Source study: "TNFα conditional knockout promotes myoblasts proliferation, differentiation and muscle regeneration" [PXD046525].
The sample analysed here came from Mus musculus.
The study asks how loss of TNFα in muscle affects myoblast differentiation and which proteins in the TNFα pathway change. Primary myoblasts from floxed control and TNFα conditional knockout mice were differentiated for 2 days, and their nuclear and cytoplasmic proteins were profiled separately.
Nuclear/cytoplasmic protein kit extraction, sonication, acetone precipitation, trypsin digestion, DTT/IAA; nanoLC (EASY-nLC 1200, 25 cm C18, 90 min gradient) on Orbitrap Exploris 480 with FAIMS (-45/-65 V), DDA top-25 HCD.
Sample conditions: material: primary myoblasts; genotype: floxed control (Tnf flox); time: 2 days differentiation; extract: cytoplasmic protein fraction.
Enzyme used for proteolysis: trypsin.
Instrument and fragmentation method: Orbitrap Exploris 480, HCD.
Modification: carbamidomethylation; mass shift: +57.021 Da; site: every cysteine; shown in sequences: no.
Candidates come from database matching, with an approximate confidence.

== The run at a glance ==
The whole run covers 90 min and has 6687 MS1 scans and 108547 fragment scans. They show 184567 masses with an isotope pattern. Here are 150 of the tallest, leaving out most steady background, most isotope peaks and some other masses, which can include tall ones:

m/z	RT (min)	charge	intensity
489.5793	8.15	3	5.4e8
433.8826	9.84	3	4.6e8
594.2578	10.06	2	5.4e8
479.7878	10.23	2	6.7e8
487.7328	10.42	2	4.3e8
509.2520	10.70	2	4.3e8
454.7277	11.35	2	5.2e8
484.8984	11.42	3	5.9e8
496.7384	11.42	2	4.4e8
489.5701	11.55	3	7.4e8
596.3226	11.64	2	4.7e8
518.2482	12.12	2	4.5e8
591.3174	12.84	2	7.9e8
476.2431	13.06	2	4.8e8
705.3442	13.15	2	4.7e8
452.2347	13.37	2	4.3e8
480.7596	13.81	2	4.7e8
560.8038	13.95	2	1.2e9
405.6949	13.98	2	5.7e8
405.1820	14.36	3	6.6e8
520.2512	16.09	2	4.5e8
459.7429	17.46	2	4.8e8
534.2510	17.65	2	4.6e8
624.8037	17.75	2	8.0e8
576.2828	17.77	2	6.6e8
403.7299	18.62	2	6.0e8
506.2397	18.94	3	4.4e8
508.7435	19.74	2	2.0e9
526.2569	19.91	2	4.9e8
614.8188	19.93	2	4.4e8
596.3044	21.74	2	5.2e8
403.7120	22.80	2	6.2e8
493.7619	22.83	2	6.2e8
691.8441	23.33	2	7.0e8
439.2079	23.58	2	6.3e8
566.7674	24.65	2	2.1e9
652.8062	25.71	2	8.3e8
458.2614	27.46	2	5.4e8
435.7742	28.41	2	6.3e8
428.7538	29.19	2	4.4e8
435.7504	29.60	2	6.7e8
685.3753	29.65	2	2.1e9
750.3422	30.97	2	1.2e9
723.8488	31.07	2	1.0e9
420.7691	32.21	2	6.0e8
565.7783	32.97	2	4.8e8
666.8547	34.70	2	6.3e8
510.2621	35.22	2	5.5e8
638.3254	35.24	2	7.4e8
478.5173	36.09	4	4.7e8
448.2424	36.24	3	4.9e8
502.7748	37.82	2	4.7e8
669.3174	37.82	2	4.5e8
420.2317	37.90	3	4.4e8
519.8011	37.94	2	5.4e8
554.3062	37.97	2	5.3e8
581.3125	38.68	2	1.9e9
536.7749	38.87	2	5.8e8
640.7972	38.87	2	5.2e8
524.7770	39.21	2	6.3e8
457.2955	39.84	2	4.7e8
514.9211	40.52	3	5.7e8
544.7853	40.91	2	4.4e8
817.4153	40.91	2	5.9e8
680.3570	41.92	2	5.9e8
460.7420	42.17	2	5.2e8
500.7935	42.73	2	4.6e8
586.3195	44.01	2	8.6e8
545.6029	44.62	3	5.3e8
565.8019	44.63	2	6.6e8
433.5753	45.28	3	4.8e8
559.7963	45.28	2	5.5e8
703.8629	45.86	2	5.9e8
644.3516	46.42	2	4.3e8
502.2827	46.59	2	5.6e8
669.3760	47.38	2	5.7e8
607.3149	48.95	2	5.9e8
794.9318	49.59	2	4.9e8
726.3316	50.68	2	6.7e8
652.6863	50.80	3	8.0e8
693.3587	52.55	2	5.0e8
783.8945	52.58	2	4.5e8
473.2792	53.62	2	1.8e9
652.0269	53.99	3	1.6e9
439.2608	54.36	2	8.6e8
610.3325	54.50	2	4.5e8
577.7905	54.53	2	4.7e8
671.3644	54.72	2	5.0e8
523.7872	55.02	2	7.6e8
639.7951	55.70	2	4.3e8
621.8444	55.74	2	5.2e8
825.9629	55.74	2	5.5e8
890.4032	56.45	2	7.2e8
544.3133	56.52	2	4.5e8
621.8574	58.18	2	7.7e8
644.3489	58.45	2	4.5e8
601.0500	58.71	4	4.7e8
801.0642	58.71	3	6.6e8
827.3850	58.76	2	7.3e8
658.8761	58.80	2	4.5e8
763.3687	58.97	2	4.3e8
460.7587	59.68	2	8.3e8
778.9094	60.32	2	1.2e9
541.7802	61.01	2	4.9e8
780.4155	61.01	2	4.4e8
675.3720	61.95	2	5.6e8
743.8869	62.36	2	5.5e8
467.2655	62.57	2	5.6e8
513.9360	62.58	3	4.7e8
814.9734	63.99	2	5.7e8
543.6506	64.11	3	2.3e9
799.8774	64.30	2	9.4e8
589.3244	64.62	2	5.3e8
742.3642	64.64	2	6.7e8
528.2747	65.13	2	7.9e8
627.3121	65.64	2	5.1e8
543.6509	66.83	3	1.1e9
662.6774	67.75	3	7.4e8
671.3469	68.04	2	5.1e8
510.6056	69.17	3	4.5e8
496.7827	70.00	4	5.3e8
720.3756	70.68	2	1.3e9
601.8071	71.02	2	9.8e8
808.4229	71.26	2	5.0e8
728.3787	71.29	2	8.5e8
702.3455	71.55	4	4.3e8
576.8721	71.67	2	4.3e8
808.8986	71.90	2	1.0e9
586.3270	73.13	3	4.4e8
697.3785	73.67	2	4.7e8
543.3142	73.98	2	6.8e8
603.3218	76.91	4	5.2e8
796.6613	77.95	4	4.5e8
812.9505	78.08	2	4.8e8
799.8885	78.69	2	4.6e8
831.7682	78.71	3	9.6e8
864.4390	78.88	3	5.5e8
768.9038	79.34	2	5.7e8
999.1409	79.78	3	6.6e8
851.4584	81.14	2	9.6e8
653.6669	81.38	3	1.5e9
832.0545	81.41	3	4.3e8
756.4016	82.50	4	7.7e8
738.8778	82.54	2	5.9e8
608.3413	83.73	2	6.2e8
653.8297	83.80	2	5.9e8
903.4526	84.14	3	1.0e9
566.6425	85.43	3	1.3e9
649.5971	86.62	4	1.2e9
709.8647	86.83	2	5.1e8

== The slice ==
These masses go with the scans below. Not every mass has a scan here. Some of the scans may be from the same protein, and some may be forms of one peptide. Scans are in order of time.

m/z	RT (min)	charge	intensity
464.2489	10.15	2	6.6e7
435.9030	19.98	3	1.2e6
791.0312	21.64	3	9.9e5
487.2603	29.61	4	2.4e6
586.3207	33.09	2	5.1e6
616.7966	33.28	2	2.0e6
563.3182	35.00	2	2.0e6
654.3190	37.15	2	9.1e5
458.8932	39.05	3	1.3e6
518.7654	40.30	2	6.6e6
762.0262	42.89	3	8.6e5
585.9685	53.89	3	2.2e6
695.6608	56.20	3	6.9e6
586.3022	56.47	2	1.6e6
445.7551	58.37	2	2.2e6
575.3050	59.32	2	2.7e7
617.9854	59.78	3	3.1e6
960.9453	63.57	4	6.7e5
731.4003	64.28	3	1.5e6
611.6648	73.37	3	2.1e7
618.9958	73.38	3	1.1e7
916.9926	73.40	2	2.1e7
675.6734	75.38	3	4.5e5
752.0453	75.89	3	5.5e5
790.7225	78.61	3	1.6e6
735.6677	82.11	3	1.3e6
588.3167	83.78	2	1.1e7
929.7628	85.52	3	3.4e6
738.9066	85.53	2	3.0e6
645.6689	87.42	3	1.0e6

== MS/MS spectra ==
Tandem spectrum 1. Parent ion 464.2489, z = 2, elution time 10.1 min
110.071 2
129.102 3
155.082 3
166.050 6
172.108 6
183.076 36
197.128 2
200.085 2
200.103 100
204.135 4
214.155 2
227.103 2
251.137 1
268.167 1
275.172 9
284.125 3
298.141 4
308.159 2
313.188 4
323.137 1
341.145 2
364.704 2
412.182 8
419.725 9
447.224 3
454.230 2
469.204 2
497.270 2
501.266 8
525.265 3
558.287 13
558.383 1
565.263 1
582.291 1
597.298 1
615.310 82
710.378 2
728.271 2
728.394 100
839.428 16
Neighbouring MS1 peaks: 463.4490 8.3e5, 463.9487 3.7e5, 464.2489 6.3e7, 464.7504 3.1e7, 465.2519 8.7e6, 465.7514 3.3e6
Putative peptide: AQIGGPEAGK - 0.99
Source protein: Heat shock protein beta-1 (Hspb1, P14602)
Explained peaks:
204.135  y(2)
275.172  y(3)
501.266  y(5)
251.137  y(5)++
558.287  y(6)
615.310  y(7)
308.159  y(7)++
728.394  y(8)
364.704  y(8)++
200.103  b(2)
313.188  b(3)
129.102  y(1)-H2O
597.298  y(7)-H2O
710.378  y(8)-H2O
839.428  y(9)-NH3
419.725  y(9)-H2O++
183.076  b(2)-NH3
172.108  a(2)
155.082  int. GP
227.103  int. PE
284.125  int. GPE
298.141  int. PEA
341.145  int. GGPE

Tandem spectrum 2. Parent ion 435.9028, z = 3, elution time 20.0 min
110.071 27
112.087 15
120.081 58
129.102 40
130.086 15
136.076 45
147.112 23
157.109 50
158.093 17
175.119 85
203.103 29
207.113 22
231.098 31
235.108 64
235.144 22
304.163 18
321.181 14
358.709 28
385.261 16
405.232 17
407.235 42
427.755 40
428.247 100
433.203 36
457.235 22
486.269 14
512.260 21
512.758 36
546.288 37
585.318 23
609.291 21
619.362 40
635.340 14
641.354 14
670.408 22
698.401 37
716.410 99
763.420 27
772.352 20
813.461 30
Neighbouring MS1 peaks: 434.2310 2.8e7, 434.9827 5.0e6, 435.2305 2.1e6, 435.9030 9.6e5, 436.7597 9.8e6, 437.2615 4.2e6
Putative peptide: TEVNVGSPHPLR - 0.90
Source protein: DNA polymerase kappa (Polk, Q9QUG2)
Explained peaks:
175.119  y(1)
385.261  y(3)
619.362  y(5)
763.420  y(7)
231.098  b(2)
157.109  y(1)-H2O
158.093  y(1)-NH3
203.103  a(2)
110.071  immonium H
112.087  immonium R-NH3

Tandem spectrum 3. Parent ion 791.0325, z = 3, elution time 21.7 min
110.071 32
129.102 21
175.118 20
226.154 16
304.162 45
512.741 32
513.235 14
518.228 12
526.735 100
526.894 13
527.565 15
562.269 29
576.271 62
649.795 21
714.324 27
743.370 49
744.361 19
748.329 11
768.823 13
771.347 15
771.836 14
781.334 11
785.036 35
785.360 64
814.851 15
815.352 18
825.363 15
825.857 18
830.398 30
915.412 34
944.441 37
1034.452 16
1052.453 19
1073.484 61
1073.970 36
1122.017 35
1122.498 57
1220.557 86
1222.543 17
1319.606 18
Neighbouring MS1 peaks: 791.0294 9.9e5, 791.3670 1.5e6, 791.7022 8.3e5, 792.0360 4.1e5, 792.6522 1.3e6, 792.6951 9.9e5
Putative peptide: KPSTEGGEEHVFENSPVQDER - 0.99
Source protein: a variant or close relative of SAM and SH3 domain-containing protein 1 (Sash1, P59808)
Explained peaks:
175.118  y(1)
304.162  y(2)
743.370  y(6)
830.398  y(7)
944.441  y(8)
1073.484  y(9)
1220.557  y(10)
1319.606  y(11)
1122.017  y(20)++
748.329  y(20)+++
226.154  b(2)
915.412  b(9)
1052.453  b(10)
526.735  b(10)++
576.271  b(11)++
649.795  b(12)++
714.324  b(13)++
771.347  b(14)++
814.851  b(15)++
1034.452  b(19)++
518.228  b(10)-NH3++
785.036  prec-H2O+++
785.360  prec-NH3+++
110.071  immonium H
815.352  b(15)++ iso1

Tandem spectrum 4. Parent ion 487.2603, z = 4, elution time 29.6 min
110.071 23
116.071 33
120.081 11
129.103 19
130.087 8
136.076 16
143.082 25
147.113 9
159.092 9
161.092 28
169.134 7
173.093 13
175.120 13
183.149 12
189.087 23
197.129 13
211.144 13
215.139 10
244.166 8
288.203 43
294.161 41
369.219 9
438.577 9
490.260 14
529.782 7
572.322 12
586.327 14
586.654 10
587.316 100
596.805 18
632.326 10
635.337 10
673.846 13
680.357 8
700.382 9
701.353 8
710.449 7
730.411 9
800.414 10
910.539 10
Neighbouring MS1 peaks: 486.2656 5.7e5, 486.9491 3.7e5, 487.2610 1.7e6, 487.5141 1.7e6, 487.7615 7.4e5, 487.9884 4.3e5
Putative peptide: STGTWHHTKPLLPSDLR - 0.90
Source protein: Gigaxonin (Gan, Q8CA72)
Explained peaks:
175.120  y(1)
288.203  y(2)
490.260  y(4)
587.316  y(5)
294.161  y(5)++
910.539  y(8)
586.654  y(15)+++
189.087  b(2)
680.357  b(12)++
161.092  a(2)
183.149  int. PL-CO
211.144  int. PL
110.071  immonium H
159.092  immonium W

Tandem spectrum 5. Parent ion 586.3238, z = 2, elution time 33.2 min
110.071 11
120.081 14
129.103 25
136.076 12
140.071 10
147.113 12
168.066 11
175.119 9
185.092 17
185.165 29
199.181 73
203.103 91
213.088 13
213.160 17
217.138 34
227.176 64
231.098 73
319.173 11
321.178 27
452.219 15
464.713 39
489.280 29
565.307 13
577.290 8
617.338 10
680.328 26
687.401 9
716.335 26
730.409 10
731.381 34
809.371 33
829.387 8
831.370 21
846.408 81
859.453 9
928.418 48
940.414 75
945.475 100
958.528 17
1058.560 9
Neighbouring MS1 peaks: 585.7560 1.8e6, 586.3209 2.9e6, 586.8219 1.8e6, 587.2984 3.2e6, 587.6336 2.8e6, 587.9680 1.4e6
Putative peptide: LLVDNQGLSGR - 0.99
Source protein: SAM and SH3 domain-containing protein 1 (Sash1, P59808)
Explained peaks:
175.119  y(1)
319.173  y(3)
489.280  y(5)
617.338  y(6)
731.381  y(7)
846.408  y(8)
945.475  y(9)
1058.560  y(10)
227.176  b(2)
829.387  y(8)-NH3
199.181  a(2)
Another precursor seems to contribute: TEMEDLMSSK (2+, m/z 585.76): y(1) 147.113, b(2) 231.098, y(3) 321.178, y(4) 452.219, y(5) 565.307, y(6) 680.328, y(7) 809.371, y(8) 940.414

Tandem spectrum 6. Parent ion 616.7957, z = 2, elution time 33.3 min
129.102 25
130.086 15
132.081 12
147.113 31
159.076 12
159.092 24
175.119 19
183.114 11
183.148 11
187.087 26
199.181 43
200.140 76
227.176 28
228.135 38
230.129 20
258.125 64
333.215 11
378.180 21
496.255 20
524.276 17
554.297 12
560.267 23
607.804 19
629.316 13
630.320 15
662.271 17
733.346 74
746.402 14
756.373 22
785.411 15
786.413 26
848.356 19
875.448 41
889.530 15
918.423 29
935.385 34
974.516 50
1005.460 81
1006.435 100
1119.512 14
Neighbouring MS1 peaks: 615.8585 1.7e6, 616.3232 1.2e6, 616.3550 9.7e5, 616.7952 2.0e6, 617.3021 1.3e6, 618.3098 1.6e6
Putative peptide: ILASWEENDR - 0.90
Source protein: Serine/threonine-protein phosphatase 6 regulatory subunit 1 (Ppp6r1, Q7TSI3)
Explained peaks:
175.119  y(1)
662.271  y(5)
848.356  y(6)
935.385  y(7)
1006.435  y(8)
1119.512  y(9)
560.267  y(9)++
227.176  b(2)
199.181  a(2)
607.804  prec-H2O++
159.092  immonium W
Another precursor seems to contribute: AWVEQEGVSVK (2+, m/z 616.32): y(1) 147.113, b(2) 258.125, y(3) 333.215, y(7) 746.402, y(8) 875.448, y(9) 974.516

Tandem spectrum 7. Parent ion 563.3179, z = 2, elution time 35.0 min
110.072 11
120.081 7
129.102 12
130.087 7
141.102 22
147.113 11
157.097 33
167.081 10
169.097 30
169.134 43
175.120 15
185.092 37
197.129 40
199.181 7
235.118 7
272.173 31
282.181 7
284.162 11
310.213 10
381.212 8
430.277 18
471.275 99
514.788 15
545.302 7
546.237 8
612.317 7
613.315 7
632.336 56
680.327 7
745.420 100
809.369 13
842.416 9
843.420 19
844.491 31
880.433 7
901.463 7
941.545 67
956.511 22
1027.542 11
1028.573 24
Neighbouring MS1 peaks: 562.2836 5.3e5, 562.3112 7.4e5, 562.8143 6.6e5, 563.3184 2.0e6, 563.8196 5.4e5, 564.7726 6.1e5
Putative peptide: PSPVLSDGVVR - 0.99
Source protein: G-rich sequence factor 1 (Grsf1, Q8C5Q4)
Explained peaks:
175.120  y(1)
430.277  y(4)
545.302  y(5)
632.336  y(6)
745.420  y(7)
844.491  y(8)
941.545  y(9)
471.275  y(9)++
1028.573  y(10)
514.788  y(10)++
185.092  b(2)
381.212  b(4)
167.081  b(2)-H2O
157.097  a(2)
169.134  int. PV-CO
197.129  int. PV
284.162  int. SPV
310.213  int. PVL

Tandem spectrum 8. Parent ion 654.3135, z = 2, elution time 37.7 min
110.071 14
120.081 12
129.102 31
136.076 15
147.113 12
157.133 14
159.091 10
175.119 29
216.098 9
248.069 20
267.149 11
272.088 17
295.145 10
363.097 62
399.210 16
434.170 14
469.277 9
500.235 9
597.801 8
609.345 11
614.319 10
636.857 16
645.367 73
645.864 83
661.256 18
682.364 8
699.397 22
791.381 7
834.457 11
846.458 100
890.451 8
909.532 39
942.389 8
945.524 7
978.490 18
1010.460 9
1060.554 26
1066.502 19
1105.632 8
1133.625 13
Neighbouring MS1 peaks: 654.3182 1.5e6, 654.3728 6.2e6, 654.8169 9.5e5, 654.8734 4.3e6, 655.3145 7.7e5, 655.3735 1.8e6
Putative peptide: SCDVPSVTDLSK - 0.90
Source protein: SAM and SH3 domain-containing protein 1 (Sash1, P59808)
Explained peaks:
147.113  y(1)
846.458  y(8)
945.524  y(9)
1060.554  y(10)
248.069  b(2)
363.097  b(3)
129.102  y(1)-H2O
500.235  int. PSVTD

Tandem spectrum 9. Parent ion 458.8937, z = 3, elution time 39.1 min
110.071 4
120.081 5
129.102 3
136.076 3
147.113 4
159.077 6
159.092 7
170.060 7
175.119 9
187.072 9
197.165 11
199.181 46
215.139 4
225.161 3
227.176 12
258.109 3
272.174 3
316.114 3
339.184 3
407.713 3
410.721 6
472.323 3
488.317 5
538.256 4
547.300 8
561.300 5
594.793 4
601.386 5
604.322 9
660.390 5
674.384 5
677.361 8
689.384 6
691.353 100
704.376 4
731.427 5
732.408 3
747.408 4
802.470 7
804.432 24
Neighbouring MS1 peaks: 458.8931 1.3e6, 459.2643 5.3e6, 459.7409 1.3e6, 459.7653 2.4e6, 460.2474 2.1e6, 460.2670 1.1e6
Putative peptide: WLCTHPELYR - 0.90
Source protein: Paladin (Pald1, P70261)
Explained peaks:
175.119  y(1)
677.361  y(5)
339.184  y(5)++
407.713  y(6)++
538.256  y(8)++
594.793  y(9)++
272.174  a(2)
110.071  immonium H
136.076  immonium Y
159.092  immonium W

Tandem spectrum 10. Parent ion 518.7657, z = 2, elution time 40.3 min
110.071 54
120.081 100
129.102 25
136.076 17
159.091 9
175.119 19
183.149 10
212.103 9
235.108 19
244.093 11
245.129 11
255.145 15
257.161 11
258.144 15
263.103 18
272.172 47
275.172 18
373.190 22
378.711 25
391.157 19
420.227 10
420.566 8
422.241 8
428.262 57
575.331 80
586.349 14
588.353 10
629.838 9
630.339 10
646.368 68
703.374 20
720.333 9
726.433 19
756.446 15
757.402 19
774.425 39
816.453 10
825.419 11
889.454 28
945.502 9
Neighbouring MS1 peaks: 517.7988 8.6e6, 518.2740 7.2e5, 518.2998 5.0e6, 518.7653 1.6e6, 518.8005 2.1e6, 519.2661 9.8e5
Putative peptide: FDQAFGVPR - 0.99
Source protein: Heat shock protein beta-1 (Hspb1, P14602)
Explained peaks:
175.119  y(1)
272.172  y(2)
428.262  y(4)
575.331  y(5)
646.368  y(6)
774.425  y(7)
889.454  y(8)
263.103  b(2)
391.157  b(3)
255.145  y(2)-NH3
757.402  y(7)-NH3
235.108  a(2)
244.093  int. DQ
120.081  immonium F

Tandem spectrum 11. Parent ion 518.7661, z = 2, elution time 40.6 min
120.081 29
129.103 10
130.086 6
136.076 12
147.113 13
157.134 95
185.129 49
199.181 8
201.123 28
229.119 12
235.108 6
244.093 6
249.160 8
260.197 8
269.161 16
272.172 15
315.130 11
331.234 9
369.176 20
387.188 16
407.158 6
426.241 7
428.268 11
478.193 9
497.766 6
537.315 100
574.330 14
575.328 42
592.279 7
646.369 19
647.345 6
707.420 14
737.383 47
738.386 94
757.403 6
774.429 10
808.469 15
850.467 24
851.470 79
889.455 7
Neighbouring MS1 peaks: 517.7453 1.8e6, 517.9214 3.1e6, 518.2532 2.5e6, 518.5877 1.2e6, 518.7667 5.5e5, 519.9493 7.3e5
Same precursor as scan 10 and at about the same time. Recurring here: that scan's y(2), y(5), y(6), y(7) and y(8).
Putative peptide: FDQAFGVPR - 0.98
Source protein: Heat shock protein beta-1 (Hspb1, P14602)
Explained peaks:
272.172  y(2)
575.328  y(5)
646.369  y(6)
774.429  y(7)
889.455  y(8)
757.403  y(7)-NH3
235.108  a(2)
120.081  immonium F

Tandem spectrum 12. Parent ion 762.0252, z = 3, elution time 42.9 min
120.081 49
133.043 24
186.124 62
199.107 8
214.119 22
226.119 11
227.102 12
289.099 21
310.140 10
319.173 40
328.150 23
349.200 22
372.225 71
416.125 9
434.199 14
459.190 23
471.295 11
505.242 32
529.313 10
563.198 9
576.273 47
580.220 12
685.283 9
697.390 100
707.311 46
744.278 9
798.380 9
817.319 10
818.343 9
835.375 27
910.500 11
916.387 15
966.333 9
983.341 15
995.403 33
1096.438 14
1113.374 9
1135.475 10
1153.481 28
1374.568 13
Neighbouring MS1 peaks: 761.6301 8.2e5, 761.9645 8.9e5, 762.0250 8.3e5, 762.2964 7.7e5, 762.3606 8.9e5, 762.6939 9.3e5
Putative peptide: NVPTEMPETCSQNVPEVPQK - 0.90
Source protein: SAM and SH3 domain-containing protein 1 (Sash1, P59808)
Explained peaks:
372.225  y(3)
471.295  y(4)
697.390  y(6)
349.200  y(6)++
910.500  y(8)
214.119  b(2)
1374.568  b(12)
798.380  y(14)-NH3++
186.124  a(2)
310.140  int. PTE-H2O
328.150  int. PTE
459.190  int. PTEM
133.043  immonium C(cam)
Another precursor seems to contribute: QCSGFCENFGTCQMAADGSR (3+, m/z 761.63): b(2) 289.099, y(3) 319.173, y(4) 434.199, y(6) 576.273, b(5) 580.220, y(7) 707.311, y(8) 835.375, b(8) 983.341, y(9) 995.403, y(11) 1153.481

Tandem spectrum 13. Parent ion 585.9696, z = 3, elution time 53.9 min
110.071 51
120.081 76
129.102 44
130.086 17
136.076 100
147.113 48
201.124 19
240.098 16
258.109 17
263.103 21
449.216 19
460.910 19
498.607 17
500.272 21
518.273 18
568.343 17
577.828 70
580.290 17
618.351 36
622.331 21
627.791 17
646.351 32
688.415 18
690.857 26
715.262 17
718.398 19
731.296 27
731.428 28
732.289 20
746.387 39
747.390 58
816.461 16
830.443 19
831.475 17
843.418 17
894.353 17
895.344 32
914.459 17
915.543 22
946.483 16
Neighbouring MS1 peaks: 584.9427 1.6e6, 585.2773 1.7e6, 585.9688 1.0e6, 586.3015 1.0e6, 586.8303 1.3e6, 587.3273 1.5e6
Putative peptide: FDLHTSSHLDTLLEK - 0.99
Source protein: Serine/threonine-protein phosphatase 6 regulatory subunit 1 (Ppp6r1, Q7TSI3)
Explained peaks:
147.113  y(1)
718.398  y(6)
831.475  y(7)
622.331  y(11)++
690.857  y(12)++
460.910  y(12)+++
747.390  y(13)++
498.607  y(13)+++
263.103  b(2)
627.791  b(11)++
129.102  y(1)-H2O
130.086  y(1)-NH3
580.290  prec-NH3+++
110.071  immonium H
120.081  immonium F

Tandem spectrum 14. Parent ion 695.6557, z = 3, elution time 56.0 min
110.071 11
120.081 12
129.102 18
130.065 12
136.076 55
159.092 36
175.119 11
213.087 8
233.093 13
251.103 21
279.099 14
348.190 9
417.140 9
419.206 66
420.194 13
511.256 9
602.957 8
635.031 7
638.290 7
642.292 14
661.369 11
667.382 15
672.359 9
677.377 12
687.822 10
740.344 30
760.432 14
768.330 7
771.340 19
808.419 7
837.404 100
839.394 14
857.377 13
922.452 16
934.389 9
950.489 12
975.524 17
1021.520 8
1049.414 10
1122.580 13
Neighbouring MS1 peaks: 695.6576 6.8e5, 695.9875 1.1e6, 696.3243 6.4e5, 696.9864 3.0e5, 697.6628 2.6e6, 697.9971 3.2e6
Putative peptide: YDPDANTWTALPPMHEAR - 0.90
Source protein: Gigaxonin (Gan, Q8CA72)
Explained peaks:
175.119  y(1)
740.344  y(6)
837.404  y(7)
419.206  y(7)++
950.489  y(8)
1021.520  y(9)
1122.580  y(10)
602.957  y(16)+++
279.099  b(2)
251.103  a(2)
213.087  int. DP
110.071  immonium H
136.076  immonium Y
159.092  immonium W
Another precursor seems to contribute: LTHDVELNLDYEMYNSK (3+, m/z 695.33): y(3) 348.190, y(4) 511.256, y(5) 642.292, y(6) 771.340, b(7) 808.419

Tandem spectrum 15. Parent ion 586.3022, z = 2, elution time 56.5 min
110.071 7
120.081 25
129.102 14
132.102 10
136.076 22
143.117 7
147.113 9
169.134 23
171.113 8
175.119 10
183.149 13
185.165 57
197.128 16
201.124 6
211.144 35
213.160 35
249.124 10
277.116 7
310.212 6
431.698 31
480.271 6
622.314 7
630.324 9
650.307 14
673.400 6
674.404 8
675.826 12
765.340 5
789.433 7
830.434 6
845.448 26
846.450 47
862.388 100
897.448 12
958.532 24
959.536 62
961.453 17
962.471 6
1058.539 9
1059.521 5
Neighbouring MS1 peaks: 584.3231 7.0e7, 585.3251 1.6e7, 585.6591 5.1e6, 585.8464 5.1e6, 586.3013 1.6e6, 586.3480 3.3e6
Putative peptide: IPVPDFCAPR - 0.99
Source protein: Paladin (Pald1, P70261)
Explained peaks:
175.119  y(1)
650.307  y(5)
765.340  y(6)
862.388  y(7)
431.698  y(7)++
961.453  y(8)
211.144  b(2)
310.212  b(3)
183.149  a(2)
120.081  immonium F

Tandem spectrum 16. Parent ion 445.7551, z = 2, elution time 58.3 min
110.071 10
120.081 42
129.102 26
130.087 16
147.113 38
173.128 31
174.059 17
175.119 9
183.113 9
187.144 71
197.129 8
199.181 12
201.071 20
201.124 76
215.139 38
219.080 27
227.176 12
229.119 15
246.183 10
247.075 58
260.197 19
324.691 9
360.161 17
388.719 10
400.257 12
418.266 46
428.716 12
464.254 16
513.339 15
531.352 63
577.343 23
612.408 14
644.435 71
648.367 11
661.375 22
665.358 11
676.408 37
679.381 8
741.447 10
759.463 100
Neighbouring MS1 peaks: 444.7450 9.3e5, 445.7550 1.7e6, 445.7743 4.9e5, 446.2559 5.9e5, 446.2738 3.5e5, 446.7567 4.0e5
Putative peptide: MDILGTLK - 0.99
Source protein: Paladin (Pald1, P70261)
Explained peaks:
147.113  y(1)
260.197  y(2)
418.266  y(4)
531.352  y(5)
644.435  y(6)
759.463  y(7)
247.075  b(2)
360.161  b(3)
129.102  y(1)-H2O
130.087  y(1)-NH3
400.257  y(4)-H2O
201.124  y(4)-NH3++
513.339  y(5)-H2O
741.447  y(7)-H2O
219.080  a(2)
187.144  int. TL-CO
197.129  int. TL-H2O
199.181  int. IL-CO
215.139  int. TL
227.176  int. IL
229.119  int. DI

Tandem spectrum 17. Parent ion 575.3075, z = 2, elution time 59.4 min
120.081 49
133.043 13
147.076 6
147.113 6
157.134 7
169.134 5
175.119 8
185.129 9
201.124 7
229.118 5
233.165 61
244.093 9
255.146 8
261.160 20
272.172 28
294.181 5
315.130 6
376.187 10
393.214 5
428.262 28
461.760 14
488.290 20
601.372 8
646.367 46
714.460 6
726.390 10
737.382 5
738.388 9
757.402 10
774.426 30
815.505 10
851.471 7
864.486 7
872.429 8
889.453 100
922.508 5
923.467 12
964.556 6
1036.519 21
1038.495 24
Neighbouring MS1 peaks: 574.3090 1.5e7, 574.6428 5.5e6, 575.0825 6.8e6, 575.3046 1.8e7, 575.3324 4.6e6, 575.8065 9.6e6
Relative to scan 11, the neutral mass is about 113.08 Da heavier. The peaks in common include scan 11's y(2), y(6), y(7) and y(8).
Putative peptide: LFDQAFGVPR - 0.99
Source protein: Heat shock protein beta-1 (Hspb1, P14602)
Explained peaks:
175.119  y(1)
272.172  y(2)
428.262  y(4)
646.367  y(6)
774.426  y(7)
889.453  y(8)
1036.519  y(9)
261.160  b(2)
376.187  b(3)
255.146  y(2)-NH3
757.402  y(7)-NH3
872.429  y(8)-NH3
233.165  a(2)
244.093  int. DQ
315.130  int. DQA
120.081  immonium F
Another precursor seems to contribute: SSCTIIPLMK (2+, m/z 575.30): y(1) 147.113, y(4) 488.290, y(5) 601.372, y(6) 714.460, y(7) 815.505

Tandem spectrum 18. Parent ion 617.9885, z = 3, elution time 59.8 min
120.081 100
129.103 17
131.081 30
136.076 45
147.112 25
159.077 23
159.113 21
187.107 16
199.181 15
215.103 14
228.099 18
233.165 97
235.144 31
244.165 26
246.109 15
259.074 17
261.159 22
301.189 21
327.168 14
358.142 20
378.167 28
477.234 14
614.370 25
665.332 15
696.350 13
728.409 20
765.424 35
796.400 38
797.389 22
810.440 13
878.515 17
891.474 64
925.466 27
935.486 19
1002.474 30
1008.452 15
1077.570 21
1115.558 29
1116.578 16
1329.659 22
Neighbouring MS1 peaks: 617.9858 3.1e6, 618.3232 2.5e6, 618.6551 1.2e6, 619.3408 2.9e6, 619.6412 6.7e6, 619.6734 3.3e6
Putative peptide: FIYVDVLNEEEEKPK - 0.90
Source protein: SAM and SH3 domain-containing protein 1 (Sash1, P59808)
Explained peaks:
147.112  y(1)
244.165  y(2)
1002.474  y(8)
1115.558  y(9)
1329.659  y(11)
665.332  y(11)++
796.400  y(13)++
261.159  b(2)
129.103  y(1)-H2O
233.165  a(2)
187.107  int. VD-CO
215.103  int. VD
378.167  int. YVD
477.234  int. YVDV
120.081  immonium F
136.076  immonium Y

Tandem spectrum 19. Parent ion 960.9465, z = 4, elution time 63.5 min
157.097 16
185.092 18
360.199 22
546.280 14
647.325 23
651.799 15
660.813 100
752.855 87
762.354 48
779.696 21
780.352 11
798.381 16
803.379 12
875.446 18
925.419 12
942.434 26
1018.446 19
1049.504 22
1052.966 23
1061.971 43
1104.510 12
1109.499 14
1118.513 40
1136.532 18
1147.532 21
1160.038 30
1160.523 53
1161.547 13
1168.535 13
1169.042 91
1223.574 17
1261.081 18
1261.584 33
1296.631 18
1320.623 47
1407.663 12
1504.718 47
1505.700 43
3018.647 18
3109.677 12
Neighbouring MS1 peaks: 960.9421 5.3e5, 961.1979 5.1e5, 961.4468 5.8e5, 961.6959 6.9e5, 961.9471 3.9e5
Putative peptide: KPFFYDGSPEKPPEDDADSLTPSPSSSSLDTWGAGR - 0.99
Source protein: SAM and SH3 domain-containing protein 1 (Sash1, P59808)
Explained peaks:
360.199  y(4)
546.280  y(5)
647.325  y(6)
762.354  y(7)
875.446  y(8)
1049.504  y(10)
1136.532  y(11)
1223.574  y(12)
1320.623  y(13)
660.813  y(13)++
1407.663  y(14)
1504.718  y(15)
752.855  y(15)++
803.379  y(16)++
798.381  b(6)
942.434  b(8)
1168.535  b(10)
1296.631  b(11)
925.419  b(16)++
1018.446  b(18)++
1061.971  b(19)++
1118.513  b(20)++
1169.042  b(21)++
779.696  b(21)+++
1261.081  b(23)++
651.799  y(13)-H2O++
1052.966  b(19)-H2O++
1109.499  b(20)-H2O++
1160.038  b(21)-H2O++
1160.523  b(21)-NH3++
157.097  int. SP-CO
185.092  int. SP
1261.584  b(23)++ iso1

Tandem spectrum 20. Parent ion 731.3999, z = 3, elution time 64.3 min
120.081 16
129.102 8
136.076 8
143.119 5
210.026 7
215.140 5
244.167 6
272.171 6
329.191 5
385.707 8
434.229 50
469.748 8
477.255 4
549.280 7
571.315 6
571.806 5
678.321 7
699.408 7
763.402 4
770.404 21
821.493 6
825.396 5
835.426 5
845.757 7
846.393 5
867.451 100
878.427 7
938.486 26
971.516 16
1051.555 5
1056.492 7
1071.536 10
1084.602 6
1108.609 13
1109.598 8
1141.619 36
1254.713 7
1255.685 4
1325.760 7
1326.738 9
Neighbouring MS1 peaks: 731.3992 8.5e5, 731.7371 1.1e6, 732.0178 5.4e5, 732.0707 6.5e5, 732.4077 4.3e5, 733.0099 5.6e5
Putative peptide: KLDGSVVASNLGIAPPQCIPR - 0.90
Source protein: SAM and SH3 domain-containing protein 1 (Sash1, P59808)
Explained peaks:
272.171  y(2)
770.404  y(6)
385.707  y(6)++
867.451  y(7)
434.229  y(7)++
938.486  y(8)
469.748  y(8)++
1051.555  y(9)
1108.609  y(10)
699.408  b(7)
971.516  b(10)
1084.602  b(11)
1141.619  b(12)
571.315  b(12)++
1254.713  b(13)
1325.760  b(14)
477.255  b(10)-H2O++

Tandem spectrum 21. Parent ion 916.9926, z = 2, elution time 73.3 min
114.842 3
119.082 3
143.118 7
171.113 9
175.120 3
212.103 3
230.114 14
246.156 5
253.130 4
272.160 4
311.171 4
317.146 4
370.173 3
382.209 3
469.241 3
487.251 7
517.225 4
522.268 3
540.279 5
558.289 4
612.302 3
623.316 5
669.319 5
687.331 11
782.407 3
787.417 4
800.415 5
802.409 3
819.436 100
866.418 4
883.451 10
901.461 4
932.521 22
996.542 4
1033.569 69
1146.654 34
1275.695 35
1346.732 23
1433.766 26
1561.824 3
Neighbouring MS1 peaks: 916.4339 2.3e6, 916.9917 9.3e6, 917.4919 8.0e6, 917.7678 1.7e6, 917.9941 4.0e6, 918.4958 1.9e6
Putative peptide: AVTQSAEITIPVTFEAR - 0.99
Source protein: Heat shock protein beta-1 (Hspb1, P14602)
Explained peaks:
175.120  y(1)
246.156  y(2)
522.268  y(4)
623.316  y(5)
819.436  y(7)
932.521  y(8)
1033.569  y(9)
1146.654  y(10)
1275.695  y(11)
1346.732  y(12)
1433.766  y(13)
1561.824  y(14)
171.113  b(2)
272.160  b(3)
487.251  b(5)
558.289  b(6)
687.331  b(7)
800.415  b(8)
901.461  b(9)
802.409  y(7)-NH3
382.209  b(4)-H2O
469.241  b(5)-H2O
540.279  b(6)-H2O
669.319  b(7)-H2O
782.407  b(8)-H2O
883.451  b(9)-H2O
996.542  b(10)-H2O
143.118  a(2)
212.103  int. TQ-H2O
230.114  int. TQ
317.146  int. TQS

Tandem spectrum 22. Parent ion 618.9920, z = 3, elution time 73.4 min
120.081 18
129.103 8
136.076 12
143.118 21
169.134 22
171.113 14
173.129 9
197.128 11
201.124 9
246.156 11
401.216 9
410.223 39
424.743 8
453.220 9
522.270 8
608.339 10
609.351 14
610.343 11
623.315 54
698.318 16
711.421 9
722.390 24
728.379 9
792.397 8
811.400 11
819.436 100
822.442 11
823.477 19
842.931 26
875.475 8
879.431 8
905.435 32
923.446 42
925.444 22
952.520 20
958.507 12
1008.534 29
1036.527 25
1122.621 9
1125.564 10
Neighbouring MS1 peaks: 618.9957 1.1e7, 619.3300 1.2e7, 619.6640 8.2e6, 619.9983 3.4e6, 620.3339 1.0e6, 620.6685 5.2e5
Compared with scan 21, the neutral mass is about 21.98 Da heavier. Recurring here: that scan's b(2), y(2), y(4), y(5) and y(7). Moved by the same mass: scan 21's b(9) to 923.446.
Putative peptide: AVTQSAEITIPVTFEAR with a sodium ion in place of a proton (+21.982 Da); the site is not settled - 0.90
Source protein: Heat shock protein beta-1 (Hspb1, P14602)
Explained peaks:
246.156  y(2)
522.270  y(4)
623.315  y(5)
722.390  y(6)
819.436  y(7)
410.223  y(7)++
728.379  y(13)++
792.397  y(14)++
842.931  y(15)++
171.113  b(2)
923.446  b(9)
1036.527  b(10)
401.216  y(7)-H2O++
905.435  b(9)-H2O
143.118  a(2)
1008.534  a(10)
169.134  int. PV-CO
173.129  int. VT-CO
197.128  int. PV
201.124  int. VT
120.081  immonium F

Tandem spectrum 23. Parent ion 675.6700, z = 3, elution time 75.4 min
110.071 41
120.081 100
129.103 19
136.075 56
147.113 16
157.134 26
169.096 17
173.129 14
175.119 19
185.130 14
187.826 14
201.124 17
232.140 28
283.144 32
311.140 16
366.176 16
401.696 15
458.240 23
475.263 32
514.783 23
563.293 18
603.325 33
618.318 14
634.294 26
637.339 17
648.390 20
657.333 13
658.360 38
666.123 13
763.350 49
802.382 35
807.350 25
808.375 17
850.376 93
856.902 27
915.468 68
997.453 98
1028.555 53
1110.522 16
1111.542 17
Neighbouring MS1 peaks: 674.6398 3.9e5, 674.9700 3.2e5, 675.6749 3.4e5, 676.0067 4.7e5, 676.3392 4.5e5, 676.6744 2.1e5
Putative peptide: DNHGPLPALLFSCQSGVGR - 0.99
Source protein: Paladin (Pald1, P70261)
Explained peaks:
175.119  y(1)
232.140  y(2)
475.263  y(5)
603.325  y(6)
763.350  y(7)
850.376  y(8)
997.453  y(9)
1110.522  y(10)
634.294  b(6)
366.176  b(7)++
802.382  b(8)
401.696  b(8)++
915.468  b(9)
458.240  b(9)++
1028.555  b(10)
514.783  b(10)++
157.134  int. AL-CO
169.096  int. PA
185.130  int. AL
110.071  immonium H
120.081  immonium F

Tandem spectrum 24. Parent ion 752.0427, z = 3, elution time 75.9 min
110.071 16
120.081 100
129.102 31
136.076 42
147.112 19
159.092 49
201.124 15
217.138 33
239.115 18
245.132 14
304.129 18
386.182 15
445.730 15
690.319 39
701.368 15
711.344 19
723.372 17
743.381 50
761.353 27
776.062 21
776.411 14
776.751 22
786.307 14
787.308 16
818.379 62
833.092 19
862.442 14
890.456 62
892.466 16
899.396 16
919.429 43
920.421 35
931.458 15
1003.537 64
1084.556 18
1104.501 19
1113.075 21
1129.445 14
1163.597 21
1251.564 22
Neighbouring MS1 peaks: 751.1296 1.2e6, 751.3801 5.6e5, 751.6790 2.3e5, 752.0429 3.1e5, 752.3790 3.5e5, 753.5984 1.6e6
Putative peptide: unassigned

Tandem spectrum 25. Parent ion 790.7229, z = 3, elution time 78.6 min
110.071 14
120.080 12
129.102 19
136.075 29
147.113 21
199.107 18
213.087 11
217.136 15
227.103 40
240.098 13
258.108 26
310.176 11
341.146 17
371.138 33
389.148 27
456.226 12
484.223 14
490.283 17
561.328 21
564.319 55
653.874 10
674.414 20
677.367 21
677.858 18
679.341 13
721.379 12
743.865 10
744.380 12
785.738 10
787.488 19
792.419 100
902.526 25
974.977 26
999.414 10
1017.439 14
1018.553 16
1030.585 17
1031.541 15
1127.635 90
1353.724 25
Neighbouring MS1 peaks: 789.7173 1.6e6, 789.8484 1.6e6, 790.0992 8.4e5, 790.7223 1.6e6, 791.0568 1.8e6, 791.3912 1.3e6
Putative peptide: EQMIQGQDSPEPDQLLATLEK - 0.99
Source protein: Serine/threonine-protein phosphatase 6 regulatory subunit 1 (Ppp6r1, Q7TSI3)
Explained peaks:
147.113  y(1)
490.283  y(4)
561.328  y(5)
674.414  y(6)
787.488  y(7)
1030.585  y(9)
1127.635  y(10)
564.319  y(10)++
1353.724  y(12)
677.367  y(12)++
258.108  b(2)
389.148  b(3)
1017.439  b(9)
129.102  y(1)-H2O
240.098  b(2)-H2O
371.138  b(3)-H2O
484.223  b(4)-H2O
999.414  b(9)-H2O
199.107  int. PE-CO
213.087  int. PD
227.103  int. PE
341.146  int. PDQ

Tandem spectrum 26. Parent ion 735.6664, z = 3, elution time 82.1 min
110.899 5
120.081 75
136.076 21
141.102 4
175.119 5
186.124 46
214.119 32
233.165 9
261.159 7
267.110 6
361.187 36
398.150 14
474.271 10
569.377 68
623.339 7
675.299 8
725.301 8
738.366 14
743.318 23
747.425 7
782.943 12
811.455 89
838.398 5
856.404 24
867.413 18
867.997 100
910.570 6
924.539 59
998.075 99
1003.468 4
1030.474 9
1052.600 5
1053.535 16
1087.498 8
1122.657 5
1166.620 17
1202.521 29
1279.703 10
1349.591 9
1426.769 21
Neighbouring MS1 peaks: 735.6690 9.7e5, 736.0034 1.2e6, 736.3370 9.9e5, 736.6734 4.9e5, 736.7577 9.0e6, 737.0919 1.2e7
Putative peptide: EHMPTFLFN(+0.98)GYEDLDTFK - 0.99
Source protein: SAM and SH3 domain-containing protein 1 (Sash1, P59808)
Explained peaks:
623.339  y(5)
738.366  y(6)
867.413  y(7)
1030.474  y(8)
1087.498  y(9)
1202.521  y(10)
1349.591  y(11)
675.299  y(11)++
267.110  b(2)
398.150  b(3)
743.318  b(6)
856.404  b(7)
1003.468  b(8)
725.301  b(6)-H2O
838.398  b(7)-H2O
120.081  immonium F
136.076  immonium Y

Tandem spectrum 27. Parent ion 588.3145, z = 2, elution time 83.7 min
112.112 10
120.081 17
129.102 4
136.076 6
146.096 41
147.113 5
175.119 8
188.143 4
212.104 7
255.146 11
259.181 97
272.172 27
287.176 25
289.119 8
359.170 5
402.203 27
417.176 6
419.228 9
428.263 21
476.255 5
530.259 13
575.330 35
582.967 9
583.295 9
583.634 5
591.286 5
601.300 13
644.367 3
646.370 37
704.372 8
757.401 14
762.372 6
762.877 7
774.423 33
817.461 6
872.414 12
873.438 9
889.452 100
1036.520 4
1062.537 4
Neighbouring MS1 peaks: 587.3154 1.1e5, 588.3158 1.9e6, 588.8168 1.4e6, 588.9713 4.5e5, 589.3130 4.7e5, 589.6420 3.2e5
Compared with scan 17, the neutral mass is about 26.01 Da heavier. Shared peaks include that scan's y(1), y(2), y(4), y(6), y(7), y(8) and y(9). Moved by the same mass: that scan's b(2) to 287.176, b(3) to 402.203.
Putative peptide: (+26.02)-LFDQAFGVPR - 0.85
Source protein: Heat shock protein beta-1 (Hspb1, P14602)
Explained peaks:
175.119  y(1)
272.172  y(2)
428.263  y(4)
575.330  y(5)
646.370  y(6)
774.423  y(7)
889.452  y(8)
1036.520  y(9)
287.176  b(2)
402.203  b(3)
530.259  b(4)
601.300  b(5)
255.146  y(2)-NH3
757.401  y(7)-NH3
583.295  b(5)-H2O
112.112  a(1)
259.181  a(2)
120.081  immonium F

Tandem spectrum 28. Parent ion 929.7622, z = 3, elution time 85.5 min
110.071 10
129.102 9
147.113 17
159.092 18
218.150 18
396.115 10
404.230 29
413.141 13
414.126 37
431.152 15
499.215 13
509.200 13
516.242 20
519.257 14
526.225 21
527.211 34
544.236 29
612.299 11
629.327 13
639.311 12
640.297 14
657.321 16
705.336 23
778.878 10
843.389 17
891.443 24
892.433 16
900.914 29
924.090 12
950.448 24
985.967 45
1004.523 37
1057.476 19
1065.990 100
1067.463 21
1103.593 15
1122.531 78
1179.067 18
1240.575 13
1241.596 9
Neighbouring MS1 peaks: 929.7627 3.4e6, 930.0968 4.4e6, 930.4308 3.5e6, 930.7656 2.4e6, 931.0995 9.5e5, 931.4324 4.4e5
Putative peptide: SN(+0.98)GGNLLCAVDESNDHVLSVWDWAK - 0.95
Source protein: Echinoderm microtubule-associated protein-like 2 (Eml2, Q7TNG5)
Explained peaks:
147.113  y(1)
218.150  y(2)
404.230  y(3)
519.257  y(4)
705.336  y(5)
891.443  y(7)
1004.523  y(8)
1103.593  y(9)
778.878  y(13)++
900.914  y(15)++
950.448  y(16)++
985.967  y(17)++
1065.990  y(18)++
1122.531  y(19)++
1179.067  y(20)++
431.152  b(5)
544.236  b(6)
657.321  b(7)
129.102  y(1)-H2O
1057.476  y(18)-NH3++
413.141  b(5)-H2O
414.126  b(5)-NH3
526.225  b(6)-H2O
527.211  b(6)-NH3
639.311  b(7)-H2O
640.297  b(7)-NH3
516.242  a(6)
629.327  a(7)
924.090  prec-NH3+++
110.071  immonium H
159.092  immonium W

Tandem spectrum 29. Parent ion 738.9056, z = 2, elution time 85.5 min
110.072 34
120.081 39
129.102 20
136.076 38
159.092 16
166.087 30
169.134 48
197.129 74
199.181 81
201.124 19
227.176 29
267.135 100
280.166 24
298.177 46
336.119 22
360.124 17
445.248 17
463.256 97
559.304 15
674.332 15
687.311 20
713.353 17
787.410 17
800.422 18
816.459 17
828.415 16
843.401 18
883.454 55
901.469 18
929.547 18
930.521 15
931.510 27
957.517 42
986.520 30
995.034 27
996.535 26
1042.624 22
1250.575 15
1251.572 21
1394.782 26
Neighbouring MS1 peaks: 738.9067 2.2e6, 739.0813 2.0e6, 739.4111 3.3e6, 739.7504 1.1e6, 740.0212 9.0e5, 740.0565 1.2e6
Compared with scan 21, this peptide measures about 356.17 Da lighter. Shared peaks include that scan's b(8) and b(9). Moved by the same mass: that scan's y(5) to 267.135 (y(2) here), y(7) to 463.256 (y(4) here).
Putative peptide: AVTQSAEITIPVTF - 0.90
Source protein: Heat shock protein beta-1 (Hspb1, P14602)
Explained peaks:
166.087  y(1)
267.135  y(2)
463.256  y(4)
800.422  b(8)
901.469  b(9)
445.248  y(4)-H2O
883.454  b(9)-H2O
996.535  b(10)-H2O
280.166  int. PVT-H2O
298.177  int. PVT
120.081  immonium F

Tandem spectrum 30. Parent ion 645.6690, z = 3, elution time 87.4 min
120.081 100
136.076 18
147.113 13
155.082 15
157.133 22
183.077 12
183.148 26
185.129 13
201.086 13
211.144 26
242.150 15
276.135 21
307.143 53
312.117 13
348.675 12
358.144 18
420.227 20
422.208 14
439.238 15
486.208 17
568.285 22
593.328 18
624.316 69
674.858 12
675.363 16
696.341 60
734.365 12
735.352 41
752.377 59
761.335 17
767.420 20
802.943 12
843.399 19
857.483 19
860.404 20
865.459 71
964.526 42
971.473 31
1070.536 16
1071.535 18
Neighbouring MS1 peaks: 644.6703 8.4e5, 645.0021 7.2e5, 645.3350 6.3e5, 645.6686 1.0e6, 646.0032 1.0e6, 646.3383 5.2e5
Putative peptide: PLPMEQFQVIQGFICK - 0.99
Source protein: Paladin (Pald1, P70261)
Explained peaks:
147.113  y(1)
307.143  y(2)
420.227  y(3)
624.316  y(5)
752.377  y(6)
865.459  y(7)
964.526  y(8)
211.144  b(2)
439.238  b(4)
568.285  b(5)
696.341  b(6)
843.399  b(7)
971.473  b(8)
1070.536  b(9)
735.352  y(6)-NH3
183.148  a(2)
242.150  int. IQ
276.135  int. QF
358.144  int. PME
120.081  immonium F
1071.535  b(9) iso1

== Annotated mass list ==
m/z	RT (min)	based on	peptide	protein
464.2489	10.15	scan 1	AQIGGPEAGK	Hspb1
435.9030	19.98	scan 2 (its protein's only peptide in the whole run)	TEVNVGSPHPLR	Polk (rests on one peptide)
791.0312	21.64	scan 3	KPSTEGGEEHVFENSPVQDER	a variant or close relative of Sash1
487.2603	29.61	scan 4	STGTWHHTKPLLPSDLR	Gan
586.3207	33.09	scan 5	LLVDNQGLSGR	Sash1
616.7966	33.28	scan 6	ILASWEENDR	Ppp6r1
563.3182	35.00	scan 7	PSPVLSDGVVR	Grsf1
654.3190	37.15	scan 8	SCDVPSVTDLSK	Sash1
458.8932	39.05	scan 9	WLCTHPELYR	Pald1
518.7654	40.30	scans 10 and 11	FDQAFGVPR	Hspb1
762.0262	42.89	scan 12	NVPTEMPETCSQNVPEVPQK	Sash1
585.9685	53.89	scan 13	FDLHTSSHLDTLLEK	Ppp6r1
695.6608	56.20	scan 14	YDPDANTWTALPPMHEAR	Gan
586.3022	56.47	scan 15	IPVPDFCAPR	Pald1
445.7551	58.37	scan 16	MDILGTLK	Pald1
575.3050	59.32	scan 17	LFDQAFGVPR	Hspb1
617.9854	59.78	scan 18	FIYVDVLNEEEEKPK	Sash1
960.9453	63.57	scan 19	KPFFYDGSPEKPPEDDADSLTPSPSSSSLDTWGAGR	Sash1
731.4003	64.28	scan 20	KLDGSVVASNLGIAPPQCIPR	Sash1
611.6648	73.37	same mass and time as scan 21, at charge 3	AVTQSAEITIPVTFEAR	Hspb1
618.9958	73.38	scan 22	AVTQSAEITIPVTFEAR, carrying a sodium ion in place of a proton (+21.982 Da) at an undetermined site	Hspb1
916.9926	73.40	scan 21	AVTQSAEITIPVTFEAR	Hspb1
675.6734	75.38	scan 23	DNHGPLPALLFSCQSGVGR	Pald1
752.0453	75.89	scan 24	no label	-
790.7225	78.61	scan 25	EQMIQGQDSPEPDQLLATLEK	Ppp6r1
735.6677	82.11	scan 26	EHMPTFLFN(+0.98)GYEDLDTFK	Sash1
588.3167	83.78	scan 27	(+26.02)-LFDQAFGVPR	Hspb1
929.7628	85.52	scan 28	SN(+0.98)GGNLLCAVDESNDHVLSVWDWAK	Eml2
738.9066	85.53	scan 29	AVTQSAEITIPVTF	Hspb1
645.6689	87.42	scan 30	PLPMEQFQVIQGFICK	Pald1

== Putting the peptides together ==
- Scans 1, 10, 11, 17, 21, 22, 27 and 29: 5 peptides of Heat shock protein beta-1 (Hspb1, P14602). These scans cover residues 29-38 and 176-202 of its 209 residues.
- Scans 3, 5, 8, 12, 18, 19, 20 and 26: 8 peptides of SAM and SH3 domain-containing protein 1 (Sash1, P59808) or of its close relatives.
- Scans 4 and 14: 2 peptides of Gigaxonin (Gan, Q8CA72). These scans cover residues 347-364 and 550-566 of its 597 residues.
- Scans 6, 13 and 25: 3 peptides of Serine/threonine-protein phosphatase 6 regulatory subunit 1 (Ppp6r1, Q7TSI3). These scans cover residues 5-19, 224-244 and 443-452 of its 856 residues.
- Scans 9, 15, 16, 23 and 30: 5 peptides of Paladin (Pald1, P70261). These scans cover residues 112-119, 303-321, 352-367, 456-465 and 628-637 of its 859 residues.